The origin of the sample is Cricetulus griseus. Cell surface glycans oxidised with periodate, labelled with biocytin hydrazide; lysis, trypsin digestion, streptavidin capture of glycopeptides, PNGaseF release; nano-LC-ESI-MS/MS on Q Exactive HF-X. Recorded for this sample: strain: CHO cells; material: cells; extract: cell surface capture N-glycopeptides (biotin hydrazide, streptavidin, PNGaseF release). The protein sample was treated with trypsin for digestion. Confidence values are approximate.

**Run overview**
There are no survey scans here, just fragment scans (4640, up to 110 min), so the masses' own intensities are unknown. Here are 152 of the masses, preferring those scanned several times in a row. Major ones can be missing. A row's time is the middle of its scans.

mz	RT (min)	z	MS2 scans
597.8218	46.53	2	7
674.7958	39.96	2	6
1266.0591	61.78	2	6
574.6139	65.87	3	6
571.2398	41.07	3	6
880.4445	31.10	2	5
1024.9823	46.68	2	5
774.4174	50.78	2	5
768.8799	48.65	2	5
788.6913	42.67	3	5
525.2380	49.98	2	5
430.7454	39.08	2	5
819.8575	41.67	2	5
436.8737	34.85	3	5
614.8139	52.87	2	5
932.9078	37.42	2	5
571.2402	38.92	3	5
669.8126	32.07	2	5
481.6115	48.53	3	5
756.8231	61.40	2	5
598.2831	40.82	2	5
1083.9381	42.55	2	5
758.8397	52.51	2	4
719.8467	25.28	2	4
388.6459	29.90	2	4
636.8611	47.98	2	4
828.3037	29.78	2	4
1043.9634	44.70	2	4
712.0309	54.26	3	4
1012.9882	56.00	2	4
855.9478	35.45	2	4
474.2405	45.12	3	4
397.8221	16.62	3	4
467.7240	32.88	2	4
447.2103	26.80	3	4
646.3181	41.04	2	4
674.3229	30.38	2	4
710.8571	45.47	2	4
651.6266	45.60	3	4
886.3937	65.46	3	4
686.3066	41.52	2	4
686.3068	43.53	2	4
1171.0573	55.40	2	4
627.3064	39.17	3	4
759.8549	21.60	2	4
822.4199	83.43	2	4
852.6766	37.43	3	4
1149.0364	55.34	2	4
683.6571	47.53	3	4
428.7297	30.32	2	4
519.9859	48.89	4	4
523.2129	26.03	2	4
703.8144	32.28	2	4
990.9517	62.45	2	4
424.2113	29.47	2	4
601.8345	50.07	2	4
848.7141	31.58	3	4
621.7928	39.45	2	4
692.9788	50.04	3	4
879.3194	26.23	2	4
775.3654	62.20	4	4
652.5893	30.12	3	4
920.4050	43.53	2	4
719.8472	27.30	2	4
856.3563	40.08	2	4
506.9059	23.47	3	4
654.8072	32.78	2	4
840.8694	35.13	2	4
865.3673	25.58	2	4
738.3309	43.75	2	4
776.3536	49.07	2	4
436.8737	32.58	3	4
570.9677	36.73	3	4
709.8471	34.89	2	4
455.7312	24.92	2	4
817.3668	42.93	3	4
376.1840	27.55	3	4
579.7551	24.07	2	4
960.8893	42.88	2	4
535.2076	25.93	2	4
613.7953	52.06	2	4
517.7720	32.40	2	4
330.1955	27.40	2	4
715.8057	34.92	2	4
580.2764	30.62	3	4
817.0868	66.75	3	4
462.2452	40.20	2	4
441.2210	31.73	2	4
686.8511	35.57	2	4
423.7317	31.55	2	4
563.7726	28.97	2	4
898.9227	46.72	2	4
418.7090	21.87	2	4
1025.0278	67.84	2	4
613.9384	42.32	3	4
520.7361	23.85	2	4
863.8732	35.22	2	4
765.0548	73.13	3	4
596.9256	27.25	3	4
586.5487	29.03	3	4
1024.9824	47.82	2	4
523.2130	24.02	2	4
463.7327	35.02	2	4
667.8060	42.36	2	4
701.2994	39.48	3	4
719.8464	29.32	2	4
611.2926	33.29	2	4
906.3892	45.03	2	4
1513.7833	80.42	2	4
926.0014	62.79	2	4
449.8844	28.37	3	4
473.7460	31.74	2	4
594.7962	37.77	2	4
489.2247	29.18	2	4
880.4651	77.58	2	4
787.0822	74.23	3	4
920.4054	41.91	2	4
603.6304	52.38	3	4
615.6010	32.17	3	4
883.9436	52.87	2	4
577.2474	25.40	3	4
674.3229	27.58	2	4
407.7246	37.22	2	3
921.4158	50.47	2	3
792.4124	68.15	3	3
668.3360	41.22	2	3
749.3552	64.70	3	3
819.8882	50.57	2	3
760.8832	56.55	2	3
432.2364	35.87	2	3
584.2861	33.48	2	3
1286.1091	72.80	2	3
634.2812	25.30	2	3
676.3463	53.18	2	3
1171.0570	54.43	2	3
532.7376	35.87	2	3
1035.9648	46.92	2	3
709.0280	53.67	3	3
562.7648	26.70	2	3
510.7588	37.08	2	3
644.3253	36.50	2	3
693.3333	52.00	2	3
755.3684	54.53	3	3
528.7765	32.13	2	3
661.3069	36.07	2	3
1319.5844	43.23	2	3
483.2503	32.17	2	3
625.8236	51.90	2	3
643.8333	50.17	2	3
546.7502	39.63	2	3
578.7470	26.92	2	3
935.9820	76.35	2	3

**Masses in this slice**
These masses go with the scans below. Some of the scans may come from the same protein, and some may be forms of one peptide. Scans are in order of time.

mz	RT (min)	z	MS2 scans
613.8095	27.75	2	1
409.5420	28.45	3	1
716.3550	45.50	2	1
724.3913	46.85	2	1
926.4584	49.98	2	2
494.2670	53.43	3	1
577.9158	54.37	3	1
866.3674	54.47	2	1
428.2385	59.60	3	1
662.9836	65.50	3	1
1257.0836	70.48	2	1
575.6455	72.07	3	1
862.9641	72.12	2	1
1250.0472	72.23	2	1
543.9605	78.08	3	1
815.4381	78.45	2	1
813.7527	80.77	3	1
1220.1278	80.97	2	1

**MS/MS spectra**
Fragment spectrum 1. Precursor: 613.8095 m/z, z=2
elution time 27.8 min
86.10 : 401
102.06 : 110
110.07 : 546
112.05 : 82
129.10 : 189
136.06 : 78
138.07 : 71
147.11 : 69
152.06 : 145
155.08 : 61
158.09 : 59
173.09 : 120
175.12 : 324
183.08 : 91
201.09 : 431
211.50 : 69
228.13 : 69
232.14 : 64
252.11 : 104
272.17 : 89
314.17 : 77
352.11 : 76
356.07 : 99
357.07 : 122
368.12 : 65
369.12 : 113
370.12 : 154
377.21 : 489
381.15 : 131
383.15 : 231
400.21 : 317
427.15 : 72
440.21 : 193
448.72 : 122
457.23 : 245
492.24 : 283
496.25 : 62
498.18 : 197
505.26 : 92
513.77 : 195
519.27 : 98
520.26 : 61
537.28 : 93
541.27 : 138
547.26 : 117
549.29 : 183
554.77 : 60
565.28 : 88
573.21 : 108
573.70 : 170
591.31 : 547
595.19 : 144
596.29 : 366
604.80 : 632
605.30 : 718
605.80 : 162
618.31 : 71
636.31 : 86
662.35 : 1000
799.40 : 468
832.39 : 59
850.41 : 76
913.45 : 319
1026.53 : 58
Best candidate: EALNHAVN(deam)TTR, probability 99%
Protein: Laminin subunit alpha-5 (Lama5, G3HGW6)
Assignments: 86.10 (imm L/I); 102.06 (a(1)); 110.07 (imm H); 158.09 (y(1)-NH3); 173.09 (a(2)); 175.12 (y(1)); 183.08 (b(2)-H2O); 201.09 (b(2)); 228.13 (LN internal); 252.11 (NH internal); 314.17 (b(3)); 377.21 (y(3)); 400.21 (y(7)++); 448.72 (y(8)-NH3++); 457.23 (y(8)++); 492.24 (y(4)); 505.26 (y(9)-NH3++); 513.77 (y(9)++); 537.28 (a(5)); 547.26 (b(5)-H2O); 549.29 (y(10)++); 565.28 (b(5)); 591.31 (y(5)); 604.80 (precursor-H2O++); 605.30 (precursor-NH3++); 636.31 (b(6)); 662.35 (y(6)); 799.40 (y(7)); 832.39 (b(8)-H2O); 850.41 (b(8)); 913.45 (y(8)); 1026.53 (y(9))

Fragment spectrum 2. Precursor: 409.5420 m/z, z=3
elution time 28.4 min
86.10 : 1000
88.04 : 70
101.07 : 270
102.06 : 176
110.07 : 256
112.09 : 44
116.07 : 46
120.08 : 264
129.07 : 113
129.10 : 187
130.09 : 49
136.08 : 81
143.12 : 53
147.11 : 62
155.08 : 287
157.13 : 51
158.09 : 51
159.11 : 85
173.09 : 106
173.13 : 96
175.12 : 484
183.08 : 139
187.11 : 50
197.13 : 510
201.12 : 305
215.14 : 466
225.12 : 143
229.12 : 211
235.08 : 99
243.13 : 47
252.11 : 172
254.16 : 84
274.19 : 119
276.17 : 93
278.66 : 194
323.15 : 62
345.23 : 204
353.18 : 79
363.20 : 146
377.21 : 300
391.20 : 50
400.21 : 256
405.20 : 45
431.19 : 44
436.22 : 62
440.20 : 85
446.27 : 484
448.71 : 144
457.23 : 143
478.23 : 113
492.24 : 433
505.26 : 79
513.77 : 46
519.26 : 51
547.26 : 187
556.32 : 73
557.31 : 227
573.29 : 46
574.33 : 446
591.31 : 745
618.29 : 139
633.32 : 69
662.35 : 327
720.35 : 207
Same neutral mass as scan 1, at another charge. Recurring here: that scan's y(1), y(3), y(4), y(5), y(6), y(7)++, y(8)++ and y(9)++.
Best candidate: EALNHAVN(deam)TTR, probability 99%
Protein: Laminin subunit alpha-5 (Lama5, G3HGW6)
Assignments: 86.10 (imm L/I); 102.06 (a(1)); 110.07 (imm H); 112.09 (imm R-NH3); 158.09 (y(1)-NH3); 173.09 (a(2)); 175.12 (y(1)); 183.08 (b(2)-H2O); 252.11 (NH internal); 276.17 (y(2)); 323.15 (NHA internal); 377.21 (y(3)); 391.20 (y(7)-H2O++); 400.21 (y(7)++); 448.71 (y(8)-NH3++); 457.23 (y(8)++); 492.24 (y(4)); 505.26 (y(9)-NH3++); 513.77 (y(9)++); 547.26 (b(5)-H2O); 591.31 (y(5)); 662.35 (y(6))

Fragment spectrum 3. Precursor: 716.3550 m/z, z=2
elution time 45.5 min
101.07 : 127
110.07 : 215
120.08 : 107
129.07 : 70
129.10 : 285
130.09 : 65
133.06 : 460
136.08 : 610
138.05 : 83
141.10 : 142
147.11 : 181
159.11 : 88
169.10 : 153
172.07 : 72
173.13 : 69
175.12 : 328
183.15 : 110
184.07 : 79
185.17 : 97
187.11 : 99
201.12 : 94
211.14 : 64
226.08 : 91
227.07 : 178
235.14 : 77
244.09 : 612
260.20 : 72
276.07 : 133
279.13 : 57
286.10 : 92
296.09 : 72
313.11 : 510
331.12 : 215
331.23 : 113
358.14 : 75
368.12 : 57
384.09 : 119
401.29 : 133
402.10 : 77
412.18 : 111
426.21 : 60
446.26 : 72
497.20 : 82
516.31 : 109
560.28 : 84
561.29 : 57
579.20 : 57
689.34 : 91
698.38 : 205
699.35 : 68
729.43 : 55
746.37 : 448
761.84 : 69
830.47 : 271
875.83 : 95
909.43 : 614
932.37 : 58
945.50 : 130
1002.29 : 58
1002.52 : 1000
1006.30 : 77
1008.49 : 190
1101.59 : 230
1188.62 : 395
Best candidate: N(deam)QSVGDTNVDLIR, probability 98%
Protein: Lysosome membrane protein 2 isoform X2 (Scarb2, A0A8C2QIA3)
Assignments: 101.07 (imm Q); 175.12 (y(1)); 226.08 (b(2)-H2O); 227.07 (b(2)-NH3); 244.09 (b(2)); 313.11 (b(3)-H2O); 331.12 (b(3)); 401.29 (y(3)); 412.18 (b(4)-H2O); 516.31 (y(4)); 729.43 (y(6)); 830.47 (y(7)); 945.50 (y(8)); 1002.52 (y(9)); 1101.59 (y(10)); 1188.62 (y(11))

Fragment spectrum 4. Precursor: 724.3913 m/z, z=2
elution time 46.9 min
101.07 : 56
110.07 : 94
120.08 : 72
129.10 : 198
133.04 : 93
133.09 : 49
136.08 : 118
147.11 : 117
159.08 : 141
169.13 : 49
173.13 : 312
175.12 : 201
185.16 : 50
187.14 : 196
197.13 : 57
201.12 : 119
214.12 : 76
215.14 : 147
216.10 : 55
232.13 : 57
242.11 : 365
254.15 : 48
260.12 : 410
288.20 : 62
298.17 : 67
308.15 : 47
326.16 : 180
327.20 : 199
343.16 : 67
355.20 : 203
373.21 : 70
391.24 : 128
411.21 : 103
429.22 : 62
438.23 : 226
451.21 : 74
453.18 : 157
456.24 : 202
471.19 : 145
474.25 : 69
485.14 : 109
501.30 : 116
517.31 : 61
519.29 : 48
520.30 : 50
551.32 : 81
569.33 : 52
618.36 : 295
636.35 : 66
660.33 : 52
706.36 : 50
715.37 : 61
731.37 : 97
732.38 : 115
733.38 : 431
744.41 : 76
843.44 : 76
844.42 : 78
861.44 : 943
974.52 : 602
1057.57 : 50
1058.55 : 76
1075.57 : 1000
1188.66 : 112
Best candidate: TGTITIQN(deam)TTQLR, probability 99%
Protein: Protocadherin Fat 1 isoform X1 (Fat1, A0A9J7F397)
Assignments: 101.07 (imm Q); 159.08 (b(2)); 175.12 (y(1)); 187.14 (TI-CO internal); 197.13 (TI-H2O internal); 215.14 (TI internal); 232.13 (a(3)); 242.11 (b(3)-H2O); 260.12 (b(3)); 288.20 (y(2)); 355.20 (b(4)-H2O); 373.21 (b(4)); 456.24 (b(5)-H2O); 474.25 (b(5)); 517.31 (y(4)); 569.33 (b(6)-H2O); 618.36 (y(5)); 636.35 (y(11)-H2O++); 733.38 (y(6)); 843.44 (y(7)-H2O); 844.42 (y(7)-NH3); 861.44 (y(7)); 974.52 (y(8)); 1057.57 (y(9)-H2O); 1058.55 (y(9)-NH3); 1075.57 (y(9)); 1188.66 (y(10))

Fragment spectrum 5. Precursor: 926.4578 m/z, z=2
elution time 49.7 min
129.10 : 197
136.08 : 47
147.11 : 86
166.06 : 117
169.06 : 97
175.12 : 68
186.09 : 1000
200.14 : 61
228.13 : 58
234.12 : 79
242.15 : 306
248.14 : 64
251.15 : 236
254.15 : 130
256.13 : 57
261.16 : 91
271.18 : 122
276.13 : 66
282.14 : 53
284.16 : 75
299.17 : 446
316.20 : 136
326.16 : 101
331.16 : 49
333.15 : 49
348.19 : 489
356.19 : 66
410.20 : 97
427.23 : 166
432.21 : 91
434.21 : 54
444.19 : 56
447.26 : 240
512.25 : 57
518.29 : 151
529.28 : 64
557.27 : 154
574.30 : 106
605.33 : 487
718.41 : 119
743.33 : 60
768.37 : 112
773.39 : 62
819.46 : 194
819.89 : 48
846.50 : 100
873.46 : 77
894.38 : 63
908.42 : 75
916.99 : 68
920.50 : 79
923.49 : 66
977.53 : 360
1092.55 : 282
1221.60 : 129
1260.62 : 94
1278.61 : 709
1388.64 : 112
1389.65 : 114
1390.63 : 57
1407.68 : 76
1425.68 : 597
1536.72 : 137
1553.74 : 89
Best candidate: ANIQFGEN(deam)GTTISAVSNK, probability 99%
Protein: Lysosome membrane protein 2 isoform X2 (Scarb2, A0A8C2QIA3)
Assignments: 129.10 (y(1)-H2O); 147.11 (y(1)); 169.06 (b(2)-NH3); 186.09 (b(2)); 200.14 (NI-CO internal); 228.13 (NI internal); 242.15 (IQ internal); 248.14 (QF-CO internal); 261.16 (y(2)); 271.18 (a(3)); 276.13 (QF internal); 282.14 (b(3)-NH3); 299.17 (b(3)); 331.16 (y(3)-NH3); 333.15 (QFG internal); 348.19 (y(3)); 356.19 (NIQ internal); 410.20 (b(4)-NH3); 427.23 (b(4)); 447.26 (y(4)); 518.29 (y(5)); 557.27 (b(5)-NH3); 574.30 (b(5)); 605.33 (y(6)); 718.41 (y(7)); 768.37 (y(15)-H2O++); 819.46 (y(8)); 920.50 (y(9)); 977.53 (y(10)); 1092.55 (y(11)); 1221.60 (y(12)); 1260.62 (y(13)-H2O); 1278.61 (y(13)); 1388.64 (b(14)-NH3); 1389.65 (b(14)-NH3 isotope); 1407.68 (y(14)-H2O); 1425.68 (y(14)); 1536.72 (y(15)-NH3); 1553.74 (y(15))

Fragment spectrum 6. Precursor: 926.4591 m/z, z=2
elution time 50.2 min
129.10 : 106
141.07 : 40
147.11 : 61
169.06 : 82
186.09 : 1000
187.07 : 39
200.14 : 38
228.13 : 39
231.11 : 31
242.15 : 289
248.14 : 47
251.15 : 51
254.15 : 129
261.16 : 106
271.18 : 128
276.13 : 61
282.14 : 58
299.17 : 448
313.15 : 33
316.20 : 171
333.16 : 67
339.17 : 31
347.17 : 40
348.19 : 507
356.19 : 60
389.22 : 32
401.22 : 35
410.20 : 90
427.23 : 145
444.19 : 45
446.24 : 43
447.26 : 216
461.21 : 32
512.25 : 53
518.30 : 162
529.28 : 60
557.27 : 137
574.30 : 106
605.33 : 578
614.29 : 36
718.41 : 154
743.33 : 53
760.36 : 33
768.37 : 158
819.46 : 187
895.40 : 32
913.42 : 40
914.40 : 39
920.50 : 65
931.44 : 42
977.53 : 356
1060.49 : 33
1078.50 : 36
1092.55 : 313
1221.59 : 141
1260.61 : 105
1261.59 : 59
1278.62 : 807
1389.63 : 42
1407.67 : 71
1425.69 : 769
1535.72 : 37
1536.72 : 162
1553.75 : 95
Same precursor as scan 5. Shared peaks include scan 5's y(8), y(9), y(10), y(11), y(12), y(13), y(14) and y(15).
Best candidate: ANIQFGEN(deam)GTTISAVSNK, probability 99%
Protein: Lysosome membrane protein 2 isoform X2 (Scarb2, A0A8C2QIA3)
Assignments: 129.10 (y(1)-H2O); 147.11 (y(1)); 169.06 (b(2)-NH3); 186.09 (b(2)); 187.07 (GE internal); 200.14 (NI-CO internal); 228.13 (NI internal); 242.15 (IQ internal); 248.14 (QF-CO internal); 261.16 (y(2)); 271.18 (a(3)); 276.13 (QF internal); 282.14 (b(3)-NH3); 299.17 (b(3)); 333.16 (QFG internal); 348.19 (y(3)); 356.19 (NIQ internal); 389.22 (IQF internal); 410.20 (b(4)-NH3); 427.23 (b(4)); 446.24 (IQFG internal); 447.26 (y(4)); 518.30 (y(5)); 557.27 (b(5)-NH3); 574.30 (b(5)); 605.33 (y(6)); 614.29 (b(6)-NH3); 718.41 (y(7)); 743.33 (b(7)-NH3); 760.36 (b(7)); 768.37 (y(15)-H2O++); 819.46 (y(8)); 914.40 (b(9)-H2O); 920.50 (y(9)); 977.53 (y(10)); 1092.55 (y(11)); 1221.59 (y(12)); 1260.61 (y(13)-H2O); 1261.59 (y(13)-NH3); 1278.62 (y(13)); 1407.67 (y(14)-H2O); 1425.69 (y(14)); 1535.72 (y(15)-H2O); 1536.72 (y(15)-NH3); 1553.75 (y(15))

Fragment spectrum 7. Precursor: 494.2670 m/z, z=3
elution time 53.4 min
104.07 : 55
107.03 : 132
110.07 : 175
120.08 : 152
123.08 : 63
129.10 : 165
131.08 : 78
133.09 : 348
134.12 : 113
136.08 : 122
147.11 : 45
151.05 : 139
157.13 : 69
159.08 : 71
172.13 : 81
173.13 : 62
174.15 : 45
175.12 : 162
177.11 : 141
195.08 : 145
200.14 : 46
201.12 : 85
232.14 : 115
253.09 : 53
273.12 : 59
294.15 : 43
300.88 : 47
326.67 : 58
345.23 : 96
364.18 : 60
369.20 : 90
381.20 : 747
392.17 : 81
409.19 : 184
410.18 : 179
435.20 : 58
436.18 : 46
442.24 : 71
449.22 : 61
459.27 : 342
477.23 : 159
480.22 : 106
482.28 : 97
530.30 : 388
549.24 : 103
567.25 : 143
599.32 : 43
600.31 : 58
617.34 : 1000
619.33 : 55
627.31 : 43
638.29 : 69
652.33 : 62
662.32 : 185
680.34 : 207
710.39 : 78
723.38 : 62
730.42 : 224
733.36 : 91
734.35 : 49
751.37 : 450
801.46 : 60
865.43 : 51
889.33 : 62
Best candidate: GVHN(deam)ASLALSANIGR, probability 95%
Protein: Laminin subunit alpha-5 (Lama5, G3HGW6)
Assignments: 110.07 (imm H); 129.10 (a(2)); 131.08 (AS-CO internal); 159.08 (AS internal); 173.13 (SL-CO internal); 175.12 (y(1)); 201.12 (SL internal); 232.14 (y(2)); 253.09 (HN(deam) internal); 273.12 (SAN internal); 294.15 (b(3)); 345.23 (y(3)); 442.24 (y(4)-NH3); 459.27 (y(4)); 480.22 (b(5)); 530.30 (y(5)); 549.24 (b(6)-H2O); 567.25 (b(6)); 600.31 (y(6)-NH3); 617.34 (y(6)); 662.32 (b(7)-H2O); 680.34 (b(7)); 723.38 (a(8)); 730.42 (y(7)); 733.36 (b(8)-H2O); 734.35 (b(8)-NH3); 751.37 (b(8)); 801.46 (y(8))

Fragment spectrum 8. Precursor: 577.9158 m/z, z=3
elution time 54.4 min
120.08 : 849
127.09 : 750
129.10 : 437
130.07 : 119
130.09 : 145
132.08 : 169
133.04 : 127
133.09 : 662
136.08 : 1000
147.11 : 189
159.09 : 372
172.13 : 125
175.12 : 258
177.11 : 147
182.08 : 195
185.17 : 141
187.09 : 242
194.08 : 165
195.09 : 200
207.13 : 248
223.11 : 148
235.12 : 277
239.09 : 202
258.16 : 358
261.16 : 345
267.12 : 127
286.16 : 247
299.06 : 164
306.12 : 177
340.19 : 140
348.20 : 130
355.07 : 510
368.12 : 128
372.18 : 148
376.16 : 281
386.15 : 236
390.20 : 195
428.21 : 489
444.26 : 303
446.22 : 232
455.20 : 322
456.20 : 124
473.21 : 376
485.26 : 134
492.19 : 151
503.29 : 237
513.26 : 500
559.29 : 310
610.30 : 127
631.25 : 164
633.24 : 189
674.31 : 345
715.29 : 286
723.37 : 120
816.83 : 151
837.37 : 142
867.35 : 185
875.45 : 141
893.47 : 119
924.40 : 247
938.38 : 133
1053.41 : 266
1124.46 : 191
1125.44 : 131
Best candidate: VWQGHANASFC[+58.0055]PHGY, probability 85%
Protein: Laminin subunit alpha-5 (Lama5, G3HGW6)
Assignments: 120.08 (imm F); 136.08 (imm Y); 159.09 (imm W); 182.08 (y(1)); 258.16 (a(2)); 286.16 (b(2)); 376.16 (y(3)); 455.20 (y(4)-H2O); 473.21 (y(4)); 631.25 (y(11)++); 715.29 (y(13)-NH3++); 816.83 (y(14)++); 1053.41 (y(9)); 1124.46 (y(10))

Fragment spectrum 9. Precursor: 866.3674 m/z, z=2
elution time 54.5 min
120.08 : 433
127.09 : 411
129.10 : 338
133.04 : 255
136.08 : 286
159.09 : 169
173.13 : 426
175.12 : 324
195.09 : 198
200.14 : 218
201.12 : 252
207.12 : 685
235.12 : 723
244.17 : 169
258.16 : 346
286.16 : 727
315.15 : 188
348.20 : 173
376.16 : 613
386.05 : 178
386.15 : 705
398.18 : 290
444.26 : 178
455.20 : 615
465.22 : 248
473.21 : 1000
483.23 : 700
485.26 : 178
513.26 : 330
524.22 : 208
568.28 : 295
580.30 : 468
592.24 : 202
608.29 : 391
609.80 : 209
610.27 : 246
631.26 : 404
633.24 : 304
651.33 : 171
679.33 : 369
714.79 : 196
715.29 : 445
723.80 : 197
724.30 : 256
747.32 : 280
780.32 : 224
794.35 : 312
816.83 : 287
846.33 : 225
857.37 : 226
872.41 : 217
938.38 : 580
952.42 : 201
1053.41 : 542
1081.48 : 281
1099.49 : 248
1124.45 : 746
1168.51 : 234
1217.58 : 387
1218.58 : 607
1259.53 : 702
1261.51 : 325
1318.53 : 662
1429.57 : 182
The same neutral mass as scan 8, in a different charge state and at about the same time. Shared peaks include that scan's b(2), y(3), y(4), y(9), y(10), y(11)++ and y(14)++.
Best candidate: VWQGHANASFC[+58.0055]PHGY, probability 90%
Protein: Laminin subunit alpha-5 (Lama5, G3HGW6)
Assignments: 120.08 (imm F); 136.08 (imm Y); 159.09 (imm W); 195.09 (GH internal); 207.12 (PH-CO internal); 235.12 (PH internal); 258.16 (a(2)); 286.16 (b(2)); 315.15 (WQ internal); 376.16 (y(3)); 455.20 (y(4)-H2O); 473.21 (y(4)); 580.30 (a(5)); 608.29 (b(5)); 631.26 (y(11)++); 651.33 (a(6)); 679.33 (b(6)); 714.79 (y(13)-H2O++); 715.29 (y(13)-NH3++); 723.80 (y(13)++); 724.30 (y(13)++ isotope); 747.32 (b(13)++); 816.83 (y(14)++); 857.37 (precursor-H2O++); 1053.41 (y(9)); 1081.48 (b(10)-NH3); 1124.45 (y(10)); 1259.53 (b(11)); 1261.51 (y(11)); 1318.53 (y(12)); 1429.57 (y(13)-NH3)

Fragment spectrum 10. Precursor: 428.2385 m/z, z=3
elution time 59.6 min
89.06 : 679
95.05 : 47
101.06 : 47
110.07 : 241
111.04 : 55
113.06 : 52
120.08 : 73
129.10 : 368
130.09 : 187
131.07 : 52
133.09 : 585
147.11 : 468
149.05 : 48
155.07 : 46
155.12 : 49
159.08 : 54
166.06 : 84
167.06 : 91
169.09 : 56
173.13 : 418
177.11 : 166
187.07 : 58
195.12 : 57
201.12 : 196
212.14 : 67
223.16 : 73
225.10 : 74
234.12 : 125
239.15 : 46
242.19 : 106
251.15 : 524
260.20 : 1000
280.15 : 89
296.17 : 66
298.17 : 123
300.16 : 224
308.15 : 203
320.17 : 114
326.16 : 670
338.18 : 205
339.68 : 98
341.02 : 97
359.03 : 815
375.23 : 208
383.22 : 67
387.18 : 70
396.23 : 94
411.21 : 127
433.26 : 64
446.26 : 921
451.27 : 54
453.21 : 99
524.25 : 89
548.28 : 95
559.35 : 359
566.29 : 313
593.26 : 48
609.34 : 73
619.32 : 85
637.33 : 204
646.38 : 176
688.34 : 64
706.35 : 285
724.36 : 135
Best candidate: LHSLN(deam)ASIADLK, probability 99%
Protein: Laminin subunit alpha-5 (Lama5, G3HGW6)
Assignments: 110.07 (imm H); 129.10 (y(1)-H2O); 130.09 (y(1)-NH3); 147.11 (y(1)); 159.08 (AS internal); 173.13 (SL-CO internal); 187.07 (N(deam)A internal); 201.12 (SL internal); 223.16 (a(2)); 242.19 (y(2)-H2O); 251.15 (b(2)); 260.20 (y(2)); 300.16 (LN(deam)A internal); 320.17 (b(3)-H2O); 338.18 (b(3)); 375.23 (y(3)); 433.26 (b(4)-H2O); 446.26 (y(4)); 451.27 (b(4)); 453.21 (HSLN(deam) internal); 548.28 (b(5)-H2O); 559.35 (y(5)); 566.29 (b(5)); 609.34 (a(6)); 619.32 (b(6)-H2O); 637.33 (b(6)); 646.38 (y(6)); 706.35 (b(7)-H2O); 724.36 (b(7))

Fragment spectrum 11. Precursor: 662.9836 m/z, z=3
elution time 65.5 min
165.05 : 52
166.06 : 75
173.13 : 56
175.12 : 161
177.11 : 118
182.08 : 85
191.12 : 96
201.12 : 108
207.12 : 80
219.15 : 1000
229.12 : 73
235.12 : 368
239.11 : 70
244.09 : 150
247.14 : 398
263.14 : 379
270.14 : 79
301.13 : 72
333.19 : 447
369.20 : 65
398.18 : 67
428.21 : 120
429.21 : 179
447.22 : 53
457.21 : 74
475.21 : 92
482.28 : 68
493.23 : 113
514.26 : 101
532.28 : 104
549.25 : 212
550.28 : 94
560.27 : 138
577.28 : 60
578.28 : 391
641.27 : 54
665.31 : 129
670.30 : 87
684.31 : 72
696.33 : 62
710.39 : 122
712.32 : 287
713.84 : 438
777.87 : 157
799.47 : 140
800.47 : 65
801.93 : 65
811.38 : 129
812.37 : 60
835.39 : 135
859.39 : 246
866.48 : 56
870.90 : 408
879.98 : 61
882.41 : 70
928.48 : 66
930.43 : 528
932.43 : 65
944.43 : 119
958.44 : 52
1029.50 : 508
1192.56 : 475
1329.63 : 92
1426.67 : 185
Best candidate: VFADGAPHYVAFYTN(deam)GTR, probability 98%
Protein: Laminin subunit alpha-5 (Lama5, G3HGW6)
Assignments: 175.12 (y(1)); 207.12 (PH-CO internal); 219.15 (a(2)); 235.12 (PH internal); 244.09 (ADG internal); 247.14 (b(2)); 263.14 (YV internal); 301.13 (HY internal); 333.19 (y(3)); 398.18 (PHY internal); 457.21 (y(8)-NH3++); 665.31 (y(11)++); 713.84 (y(12)++); 777.87 (y(14)++); 835.39 (y(15)++); 859.39 (y(7)); 870.90 (y(16)++); 930.43 (y(8)); 944.43 (y(17)++); 958.44 (b(9)); 1029.50 (y(9)); 1192.56 (y(10)); 1329.63 (y(11)); 1426.67 (y(12))

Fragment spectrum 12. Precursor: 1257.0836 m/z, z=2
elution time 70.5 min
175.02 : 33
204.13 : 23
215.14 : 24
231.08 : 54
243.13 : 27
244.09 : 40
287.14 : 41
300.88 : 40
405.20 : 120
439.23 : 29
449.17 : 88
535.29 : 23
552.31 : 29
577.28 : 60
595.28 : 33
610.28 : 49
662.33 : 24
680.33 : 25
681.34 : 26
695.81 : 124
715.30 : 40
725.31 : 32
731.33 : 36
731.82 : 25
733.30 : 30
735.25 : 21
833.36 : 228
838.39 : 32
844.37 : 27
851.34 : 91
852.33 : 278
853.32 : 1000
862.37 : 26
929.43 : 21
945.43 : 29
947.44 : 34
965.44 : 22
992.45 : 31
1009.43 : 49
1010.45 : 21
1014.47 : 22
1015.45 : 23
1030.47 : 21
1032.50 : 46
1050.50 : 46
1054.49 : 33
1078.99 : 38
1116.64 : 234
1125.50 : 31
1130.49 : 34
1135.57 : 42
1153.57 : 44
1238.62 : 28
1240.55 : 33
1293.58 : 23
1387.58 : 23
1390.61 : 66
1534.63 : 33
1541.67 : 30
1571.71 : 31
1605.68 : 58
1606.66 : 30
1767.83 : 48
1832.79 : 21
Best candidate: ENLPVGANIAFM(ox)N(deam)ATDLDSGFN(deam)GK, probability 90%
Protein: Protocadherin Fat 1 isoform X1 (Fat1, A0A9J7F397)
Assignments: 204.13 (y(2)); 244.09 (b(2)); 535.29 (b(5)-H2O); 610.28 (y(6)); 725.31 (y(7)); 838.39 (y(8)); 1030.47 (y(20)++); 1078.99 (y(21)++); 1125.50 (y(11)); 1240.55 (y(12)); 1387.58 (y(13)); 1534.63 (y(14)); 1541.67 (y(15)-CH4SO); 1605.68 (y(15)); 1832.79 (y(17))

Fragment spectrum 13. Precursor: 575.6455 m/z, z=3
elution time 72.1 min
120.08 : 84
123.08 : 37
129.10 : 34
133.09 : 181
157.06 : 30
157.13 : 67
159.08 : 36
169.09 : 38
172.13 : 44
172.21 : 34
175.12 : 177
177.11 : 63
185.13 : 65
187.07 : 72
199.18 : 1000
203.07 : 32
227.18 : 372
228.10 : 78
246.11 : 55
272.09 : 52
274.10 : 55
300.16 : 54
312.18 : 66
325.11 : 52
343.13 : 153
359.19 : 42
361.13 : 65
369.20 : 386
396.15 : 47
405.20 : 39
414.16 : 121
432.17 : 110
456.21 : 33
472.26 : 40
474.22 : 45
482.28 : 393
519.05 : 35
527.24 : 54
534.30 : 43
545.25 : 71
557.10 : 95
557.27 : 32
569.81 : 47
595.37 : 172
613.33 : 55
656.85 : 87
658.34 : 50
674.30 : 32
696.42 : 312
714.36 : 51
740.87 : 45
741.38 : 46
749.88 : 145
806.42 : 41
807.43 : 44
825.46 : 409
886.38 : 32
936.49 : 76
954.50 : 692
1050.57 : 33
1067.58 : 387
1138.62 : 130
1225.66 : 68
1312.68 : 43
Best candidate: LLAN(deam)SSALEETILGHR, probability 99%
Protein: Laminin subunit alpha-5 (Lama5, G3HGW6)
Assignments: 157.13 (LA-CO internal); 159.08 (SA internal); 175.12 (y(1)); 185.13 (LA internal); 187.07 (AN(deam) internal); 199.18 (a(2)); 203.07 (N(deam)S internal); 227.18 (b(2)); 228.10 (SSA-H2O internal); 246.11 (SSA internal); 274.10 (AN(deam)S internal); 300.16 (LAN(deam) internal); 312.18 (y(2)); 359.19 (SSAL internal); 361.13 (AN(deam)SS internal); 369.20 (y(3)); 482.28 (y(4)); 534.30 (y(9)++); 569.81 (y(10)++); 595.37 (y(5)); 613.33 (y(11)++); 656.85 (y(12)++); 658.34 (b(7)); 696.42 (y(6)); 714.36 (y(13)++); 740.87 (y(14)-H2O++); 741.38 (y(14)-H2O++ isotope); 749.88 (y(14)++); 806.42 (y(15)++); 825.46 (y(7)); 936.49 (y(8)-H2O); 954.50 (y(8)); 1050.57 (y(9)-NH3); 1067.58 (y(9)); 1138.62 (y(10)); 1225.66 (y(11)); 1312.68 (y(12))

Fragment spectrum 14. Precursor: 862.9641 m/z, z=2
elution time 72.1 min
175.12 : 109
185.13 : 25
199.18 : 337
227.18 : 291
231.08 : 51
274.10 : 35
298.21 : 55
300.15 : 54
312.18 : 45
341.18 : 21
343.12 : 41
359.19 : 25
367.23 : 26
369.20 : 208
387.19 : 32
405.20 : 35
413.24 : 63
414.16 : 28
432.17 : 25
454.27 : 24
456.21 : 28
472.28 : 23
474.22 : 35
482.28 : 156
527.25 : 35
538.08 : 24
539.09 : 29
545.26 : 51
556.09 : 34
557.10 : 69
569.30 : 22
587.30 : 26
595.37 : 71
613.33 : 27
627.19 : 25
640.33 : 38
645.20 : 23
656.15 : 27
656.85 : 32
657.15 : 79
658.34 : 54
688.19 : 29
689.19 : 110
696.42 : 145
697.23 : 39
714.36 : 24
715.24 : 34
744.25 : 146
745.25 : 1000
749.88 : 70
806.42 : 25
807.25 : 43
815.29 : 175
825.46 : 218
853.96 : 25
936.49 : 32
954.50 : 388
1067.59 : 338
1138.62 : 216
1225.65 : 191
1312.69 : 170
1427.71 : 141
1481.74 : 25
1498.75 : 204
The same neutral mass as scan 13, at another charge and at about the same time. Shared peaks include scan 13's y(10), y(11), y(11)++, y(12), y(12)++, y(13)++, y(14)++ and y(15)++.
Best candidate: LLAN(deam)SSALEETILGHR, probability 99%
Protein: Laminin subunit alpha-5 (Lama5, G3HGW6)
Assignments: 175.12 (y(1)); 185.13 (LA internal); 199.18 (a(2)); 227.18 (b(2)); 274.10 (AN(deam)S internal); 298.21 (b(3)); 300.15 (LAN(deam) internal); 312.18 (y(2)); 359.19 (SSAL internal); 369.20 (y(3)); 387.19 (LAN(deam)S internal); 413.24 (b(4)); 482.28 (y(4)); 569.30 (b(6)-H2O); 587.30 (b(6)); 595.37 (y(5)); 613.33 (y(11)++); 640.33 (b(7)-H2O); 656.85 (y(12)++); 658.34 (b(7)); 696.42 (y(6)); 714.36 (y(13)++); 749.88 (y(14)++); 806.42 (y(15)++); 825.46 (y(7)); 853.96 (precursor-H2O++); 936.49 (y(8)-H2O); 954.50 (y(8)); 1067.59 (y(9)); 1138.62 (y(10)); 1225.65 (y(11)); 1312.69 (y(12)); 1427.71 (y(13)); 1481.74 (y(14)-NH3); 1498.75 (y(14))

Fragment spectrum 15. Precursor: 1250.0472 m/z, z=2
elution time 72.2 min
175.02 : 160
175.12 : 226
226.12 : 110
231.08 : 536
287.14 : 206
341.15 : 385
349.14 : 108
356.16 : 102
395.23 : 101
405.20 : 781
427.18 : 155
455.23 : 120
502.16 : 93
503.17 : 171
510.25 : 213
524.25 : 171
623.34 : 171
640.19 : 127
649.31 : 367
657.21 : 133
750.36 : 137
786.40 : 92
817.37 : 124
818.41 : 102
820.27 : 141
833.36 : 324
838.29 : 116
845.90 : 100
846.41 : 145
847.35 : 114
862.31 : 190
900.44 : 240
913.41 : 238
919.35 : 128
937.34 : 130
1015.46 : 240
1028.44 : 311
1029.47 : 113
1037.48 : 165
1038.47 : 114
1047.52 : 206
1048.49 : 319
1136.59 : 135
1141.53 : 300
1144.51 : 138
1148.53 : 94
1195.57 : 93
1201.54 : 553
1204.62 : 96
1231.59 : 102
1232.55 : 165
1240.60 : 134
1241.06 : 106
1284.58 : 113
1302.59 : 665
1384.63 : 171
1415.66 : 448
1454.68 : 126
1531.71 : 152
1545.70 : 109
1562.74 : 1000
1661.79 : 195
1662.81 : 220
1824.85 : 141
Best candidate: N(deam)GTNDGDYVFLTGEDNYLN(deam)FTK, probability 95%
Protein: Lysosome membrane protein 2 isoform X2 (Scarb2, A0A8C2QIA3)
Assignments: 395.23 (y(3)); 503.17 (b(5)); 510.25 (y(4)); 623.34 (y(5)); 657.21 (b(7)-H2O); 786.40 (y(6)); 820.27 (b(8)-H2O); 838.29 (b(8)); 900.44 (y(7)); 919.35 (b(9)-H2O); 937.34 (b(9)); 1015.46 (y(8)); 1144.51 (y(9)); 1201.54 (y(10)); 1241.06 (precursor-H2O++); 1284.58 (y(11)-H2O); 1302.59 (y(11)); 1415.66 (y(12)); 1545.70 (y(13)-NH3); 1562.74 (y(13)); 1661.79 (y(14)); 1662.81 (y(14) isotope); 1824.85 (y(15))

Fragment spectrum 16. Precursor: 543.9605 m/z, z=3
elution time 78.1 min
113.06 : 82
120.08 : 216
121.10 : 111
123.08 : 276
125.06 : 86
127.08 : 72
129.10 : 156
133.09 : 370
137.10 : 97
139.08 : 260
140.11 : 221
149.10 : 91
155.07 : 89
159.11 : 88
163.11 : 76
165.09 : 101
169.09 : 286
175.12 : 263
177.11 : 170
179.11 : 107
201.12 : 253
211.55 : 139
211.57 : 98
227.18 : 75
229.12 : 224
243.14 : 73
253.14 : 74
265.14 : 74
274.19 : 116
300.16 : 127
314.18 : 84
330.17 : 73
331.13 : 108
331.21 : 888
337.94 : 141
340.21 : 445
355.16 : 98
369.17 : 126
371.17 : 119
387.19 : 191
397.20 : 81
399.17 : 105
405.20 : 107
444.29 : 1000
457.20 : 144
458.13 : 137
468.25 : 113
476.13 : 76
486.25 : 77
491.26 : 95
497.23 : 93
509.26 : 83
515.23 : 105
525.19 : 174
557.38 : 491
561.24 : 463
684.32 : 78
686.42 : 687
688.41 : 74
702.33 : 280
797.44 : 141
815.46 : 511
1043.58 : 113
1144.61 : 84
Best candidate: IN(deam)ASVTDIEEIIGVR, probability 98%
Protein: Protocadherin Fat 1 isoform X1 (Fat1, A0A9J7F397)
Assignments: 175.12 (y(1)); 201.12 (a(2)); 227.18 (II internal); 229.12 (b(2)); 243.14 (IE internal); 274.19 (y(2)); 300.16 (b(3)); 314.18 (y(3)-NH3); 330.17 (TDI internal); 331.21 (y(3)); 387.19 (b(4)); 444.29 (y(4)); 468.25 (b(5)-H2O); 486.25 (b(5)); 557.38 (y(5)); 684.32 (b(7)-H2O); 686.42 (y(6)); 702.33 (b(7)); 815.46 (y(7)); 1043.58 (y(9))

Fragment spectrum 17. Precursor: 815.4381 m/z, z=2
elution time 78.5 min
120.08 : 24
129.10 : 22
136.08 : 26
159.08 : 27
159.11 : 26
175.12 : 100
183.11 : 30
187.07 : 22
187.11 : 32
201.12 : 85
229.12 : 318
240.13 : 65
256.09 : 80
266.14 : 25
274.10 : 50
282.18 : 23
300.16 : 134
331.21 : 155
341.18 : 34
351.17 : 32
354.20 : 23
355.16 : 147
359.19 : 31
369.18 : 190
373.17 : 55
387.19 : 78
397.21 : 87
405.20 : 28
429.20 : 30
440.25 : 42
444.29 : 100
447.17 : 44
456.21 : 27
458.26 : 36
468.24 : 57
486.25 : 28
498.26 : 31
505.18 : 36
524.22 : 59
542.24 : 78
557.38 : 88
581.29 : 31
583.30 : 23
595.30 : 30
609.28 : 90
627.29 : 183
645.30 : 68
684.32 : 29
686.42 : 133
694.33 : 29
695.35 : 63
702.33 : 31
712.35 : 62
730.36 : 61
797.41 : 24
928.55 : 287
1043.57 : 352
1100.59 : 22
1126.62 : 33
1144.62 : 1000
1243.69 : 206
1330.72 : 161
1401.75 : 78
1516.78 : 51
Same neutral mass as scan 16, in a different charge state and at about the same time. Recurring here: scan 16's b(5), b(7), y(1), y(3), y(4), y(5), y(6) and y(9).
Best candidate: IN(deam)ASVTDIEEIIGVR, probability 99%
Protein: Protocadherin Fat 1 isoform X1 (Fat1, A0A9J7F397)
Assignments: 159.08 (AS internal); 159.11 (SV-CO internal); 175.12 (y(1)); 187.07 (N(deam)A internal); 187.11 (SV internal); 201.12 (a(2)); 229.12 (b(2)); 256.09 (N(deam)AS-H2O internal); 274.10 (N(deam)AS internal); 300.16 (b(3)); 331.21 (y(3)); 359.19 (a(4)); 369.18 (b(4)-H2O); 373.17 (N(deam)ASV internal); 387.19 (b(4)); 444.29 (y(4)); 458.26 (a(5)); 468.24 (b(5)-H2O); 486.25 (b(5)); 557.38 (y(5)); 684.32 (b(7)-H2O); 686.42 (y(6)); 702.33 (b(7)); 928.55 (y(8)); 1043.57 (y(9)); 1126.62 (y(10)-H2O); 1144.62 (y(10)); 1243.69 (y(11)); 1330.72 (y(12)); 1401.75 (y(13)); 1516.78 (y(14))

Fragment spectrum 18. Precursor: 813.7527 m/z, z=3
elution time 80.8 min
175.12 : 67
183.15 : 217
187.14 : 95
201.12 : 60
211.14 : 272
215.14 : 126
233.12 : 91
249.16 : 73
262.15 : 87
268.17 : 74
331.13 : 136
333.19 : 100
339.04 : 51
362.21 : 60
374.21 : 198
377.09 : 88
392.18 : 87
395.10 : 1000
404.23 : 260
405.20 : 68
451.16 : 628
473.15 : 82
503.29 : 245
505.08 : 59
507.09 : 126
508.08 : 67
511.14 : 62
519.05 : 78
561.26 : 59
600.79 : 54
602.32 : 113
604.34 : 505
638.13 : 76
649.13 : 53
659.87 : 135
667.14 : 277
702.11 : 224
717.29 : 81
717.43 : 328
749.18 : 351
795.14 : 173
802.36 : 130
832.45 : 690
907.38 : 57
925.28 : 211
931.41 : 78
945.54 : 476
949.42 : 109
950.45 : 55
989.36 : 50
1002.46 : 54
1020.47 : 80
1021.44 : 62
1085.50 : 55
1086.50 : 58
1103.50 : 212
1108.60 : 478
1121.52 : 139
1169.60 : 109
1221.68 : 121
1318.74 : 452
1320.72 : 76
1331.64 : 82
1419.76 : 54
Best candidate: ITATDGENFATPLYIN(deam)LTVAASR, probability 99%
Protein: Protocadherin Fat 1 isoform X1 (Fat1, A0A9J7F397)
Assignments: 175.12 (y(1)); 183.15 (PL-CO internal); 187.14 (a(2)); 201.12 (TV internal); 211.14 (PL internal); 215.14 (b(2)); 262.15 (y(2)); 268.17 (b(3)-H2O); 333.19 (y(3)); 374.21 (PLY internal); 392.18 (YIN(deam) internal); 404.23 (y(4)); 503.29 (y(5)); 602.32 (PLYIN(deam) internal); 604.34 (y(6)); 659.87 (y(12)++); 717.43 (y(7)); 802.36 (b(8)); 832.45 (y(8)); 931.41 (b(9)-H2O); 945.54 (y(9)); 949.42 (b(9)); 1002.46 (b(10)-H2O); 1020.47 (b(10)); 1103.50 (b(11)-H2O); 1108.60 (y(10)); 1121.52 (b(11)); 1221.68 (y(11)); 1318.74 (y(12)); 1331.64 (b(13)); 1419.76 (y(13))

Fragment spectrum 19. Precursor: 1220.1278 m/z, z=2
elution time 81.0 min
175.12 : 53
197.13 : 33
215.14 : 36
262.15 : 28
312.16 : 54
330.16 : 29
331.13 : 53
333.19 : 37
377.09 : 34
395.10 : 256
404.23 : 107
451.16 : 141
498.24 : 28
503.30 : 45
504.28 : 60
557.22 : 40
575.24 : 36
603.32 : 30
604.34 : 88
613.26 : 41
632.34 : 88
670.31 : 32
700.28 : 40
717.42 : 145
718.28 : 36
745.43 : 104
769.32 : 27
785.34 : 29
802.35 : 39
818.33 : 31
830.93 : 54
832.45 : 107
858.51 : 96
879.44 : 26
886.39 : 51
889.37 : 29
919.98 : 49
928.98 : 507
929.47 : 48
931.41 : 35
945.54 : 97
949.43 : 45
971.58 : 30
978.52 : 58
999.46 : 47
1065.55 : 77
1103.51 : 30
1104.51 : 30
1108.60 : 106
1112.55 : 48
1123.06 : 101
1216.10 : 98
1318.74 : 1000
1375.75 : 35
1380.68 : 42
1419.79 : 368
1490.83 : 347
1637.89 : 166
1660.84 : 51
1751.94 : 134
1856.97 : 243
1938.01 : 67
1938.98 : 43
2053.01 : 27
Same neutral mass as scan 18, in a different charge state and at about the same time. Recurring here: scan 18's y(5), y(6), y(7), y(8), y(9), y(10), y(12) and y(13).
Best candidate: ITATDGENFATPLYIN(deam)LTVAASR, probability 99%
Protein: Protocadherin Fat 1 isoform X1 (Fat1, A0A9J7F397)
Assignments: 175.12 (y(1)); 197.13 (b(2)-H2O); 215.14 (b(2)); 262.15 (y(2)); 312.16 (N(deam)LT-H2O internal); 330.16 (N(deam)LT internal); 333.19 (y(3)); 404.23 (y(4)); 503.30 (y(5)); 604.34 (y(6)); 670.31 (b(7)-H2O); 717.42 (y(7)); 785.34 (b(8)-NH3); 802.35 (b(8)); 832.45 (y(8)); 931.41 (b(9)-H2O); 945.54 (y(9)); 949.43 (b(9)); 1103.51 (b(11)-H2O); 1104.51 (b(11)-H2O isotope); 1108.60 (y(10)); 1318.74 (y(12)); 1419.79 (y(13)); 1490.83 (y(14)); 1637.89 (y(15)); 1751.94 (y(16)); 1938.01 (y(18)); 2053.01 (y(19))

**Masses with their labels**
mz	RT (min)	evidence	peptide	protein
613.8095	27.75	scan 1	EALNHAVN(deam)TTR	Lama5
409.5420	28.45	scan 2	EALNHAVN(deam)TTR	Lama5
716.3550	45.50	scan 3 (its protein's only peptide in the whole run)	N(deam)QSVGDTNVDLIR	Scarb2 (rests on one peptide)
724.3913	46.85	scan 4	TGTITIQN(deam)TTQLR	Fat1
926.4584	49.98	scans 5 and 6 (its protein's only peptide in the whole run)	ANIQFGEN(deam)GTTISAVSNK	Scarb2 (rests on one peptide)
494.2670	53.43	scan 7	GVHN(deam)ASLALSANIGR	Lama5
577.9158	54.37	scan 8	VWQGHANASFC[+58.0055]PHGY	Lama5
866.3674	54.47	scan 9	VWQGHANASFC[+58.0055]PHGY	Lama5
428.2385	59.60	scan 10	LHSLN(deam)ASIADLK	Lama5
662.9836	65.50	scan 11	VFADGAPHYVAFYTN(deam)GTR	Lama5
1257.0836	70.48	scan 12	ENLPVGANIAFM(ox)N(deam)ATDLDSGFN(deam)GK	Fat1
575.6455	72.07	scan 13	LLAN(deam)SSALEETILGHR	Lama5
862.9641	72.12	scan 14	LLAN(deam)SSALEETILGHR	Lama5
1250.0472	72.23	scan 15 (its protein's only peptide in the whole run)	N(deam)GTNDGDYVFLTGEDNYLN(deam)FTK	Scarb2 (rests on one peptide)
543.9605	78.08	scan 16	IN(deam)ASVTDIEEIIGVR	Fat1
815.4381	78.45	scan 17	IN(deam)ASVTDIEEIIGVR	Fat1
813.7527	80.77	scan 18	ITATDGENFATPLYIN(deam)LTVAASR	Fat1
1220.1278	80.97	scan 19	ITATDGENFATPLYIN(deam)LTVAASR	Fat1

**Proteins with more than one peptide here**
- Scans 1, 2, 7, 8, 9, 10, 11, 13 and 14: 6 peptides of Laminin subunit alpha-5 (Lama5, G3HGW6). These scans cover residues 1329-1343, 2207-2218, 2388-2398, 2567-2582, 2706-2720 and 3199-3216 of its 3735 residues.
- Scans 3, 5, 6 and 15: 3 peptides of Lysosome membrane protein 2 isoform X2 (Scarb2, A0A8C2QIA3). These scans cover residues 98-115, 122-134 and 206-227 of its 478 residues.
- Scans 4, 12, 16, 17, 18 and 19: 4 peptides of Protocadherin Fat 1 isoform X1 (Fat1, A0A9J7F397). These scans cover residues 646-668, 729-752, 1934-1946 and 3716-3730 of its 4601 residues.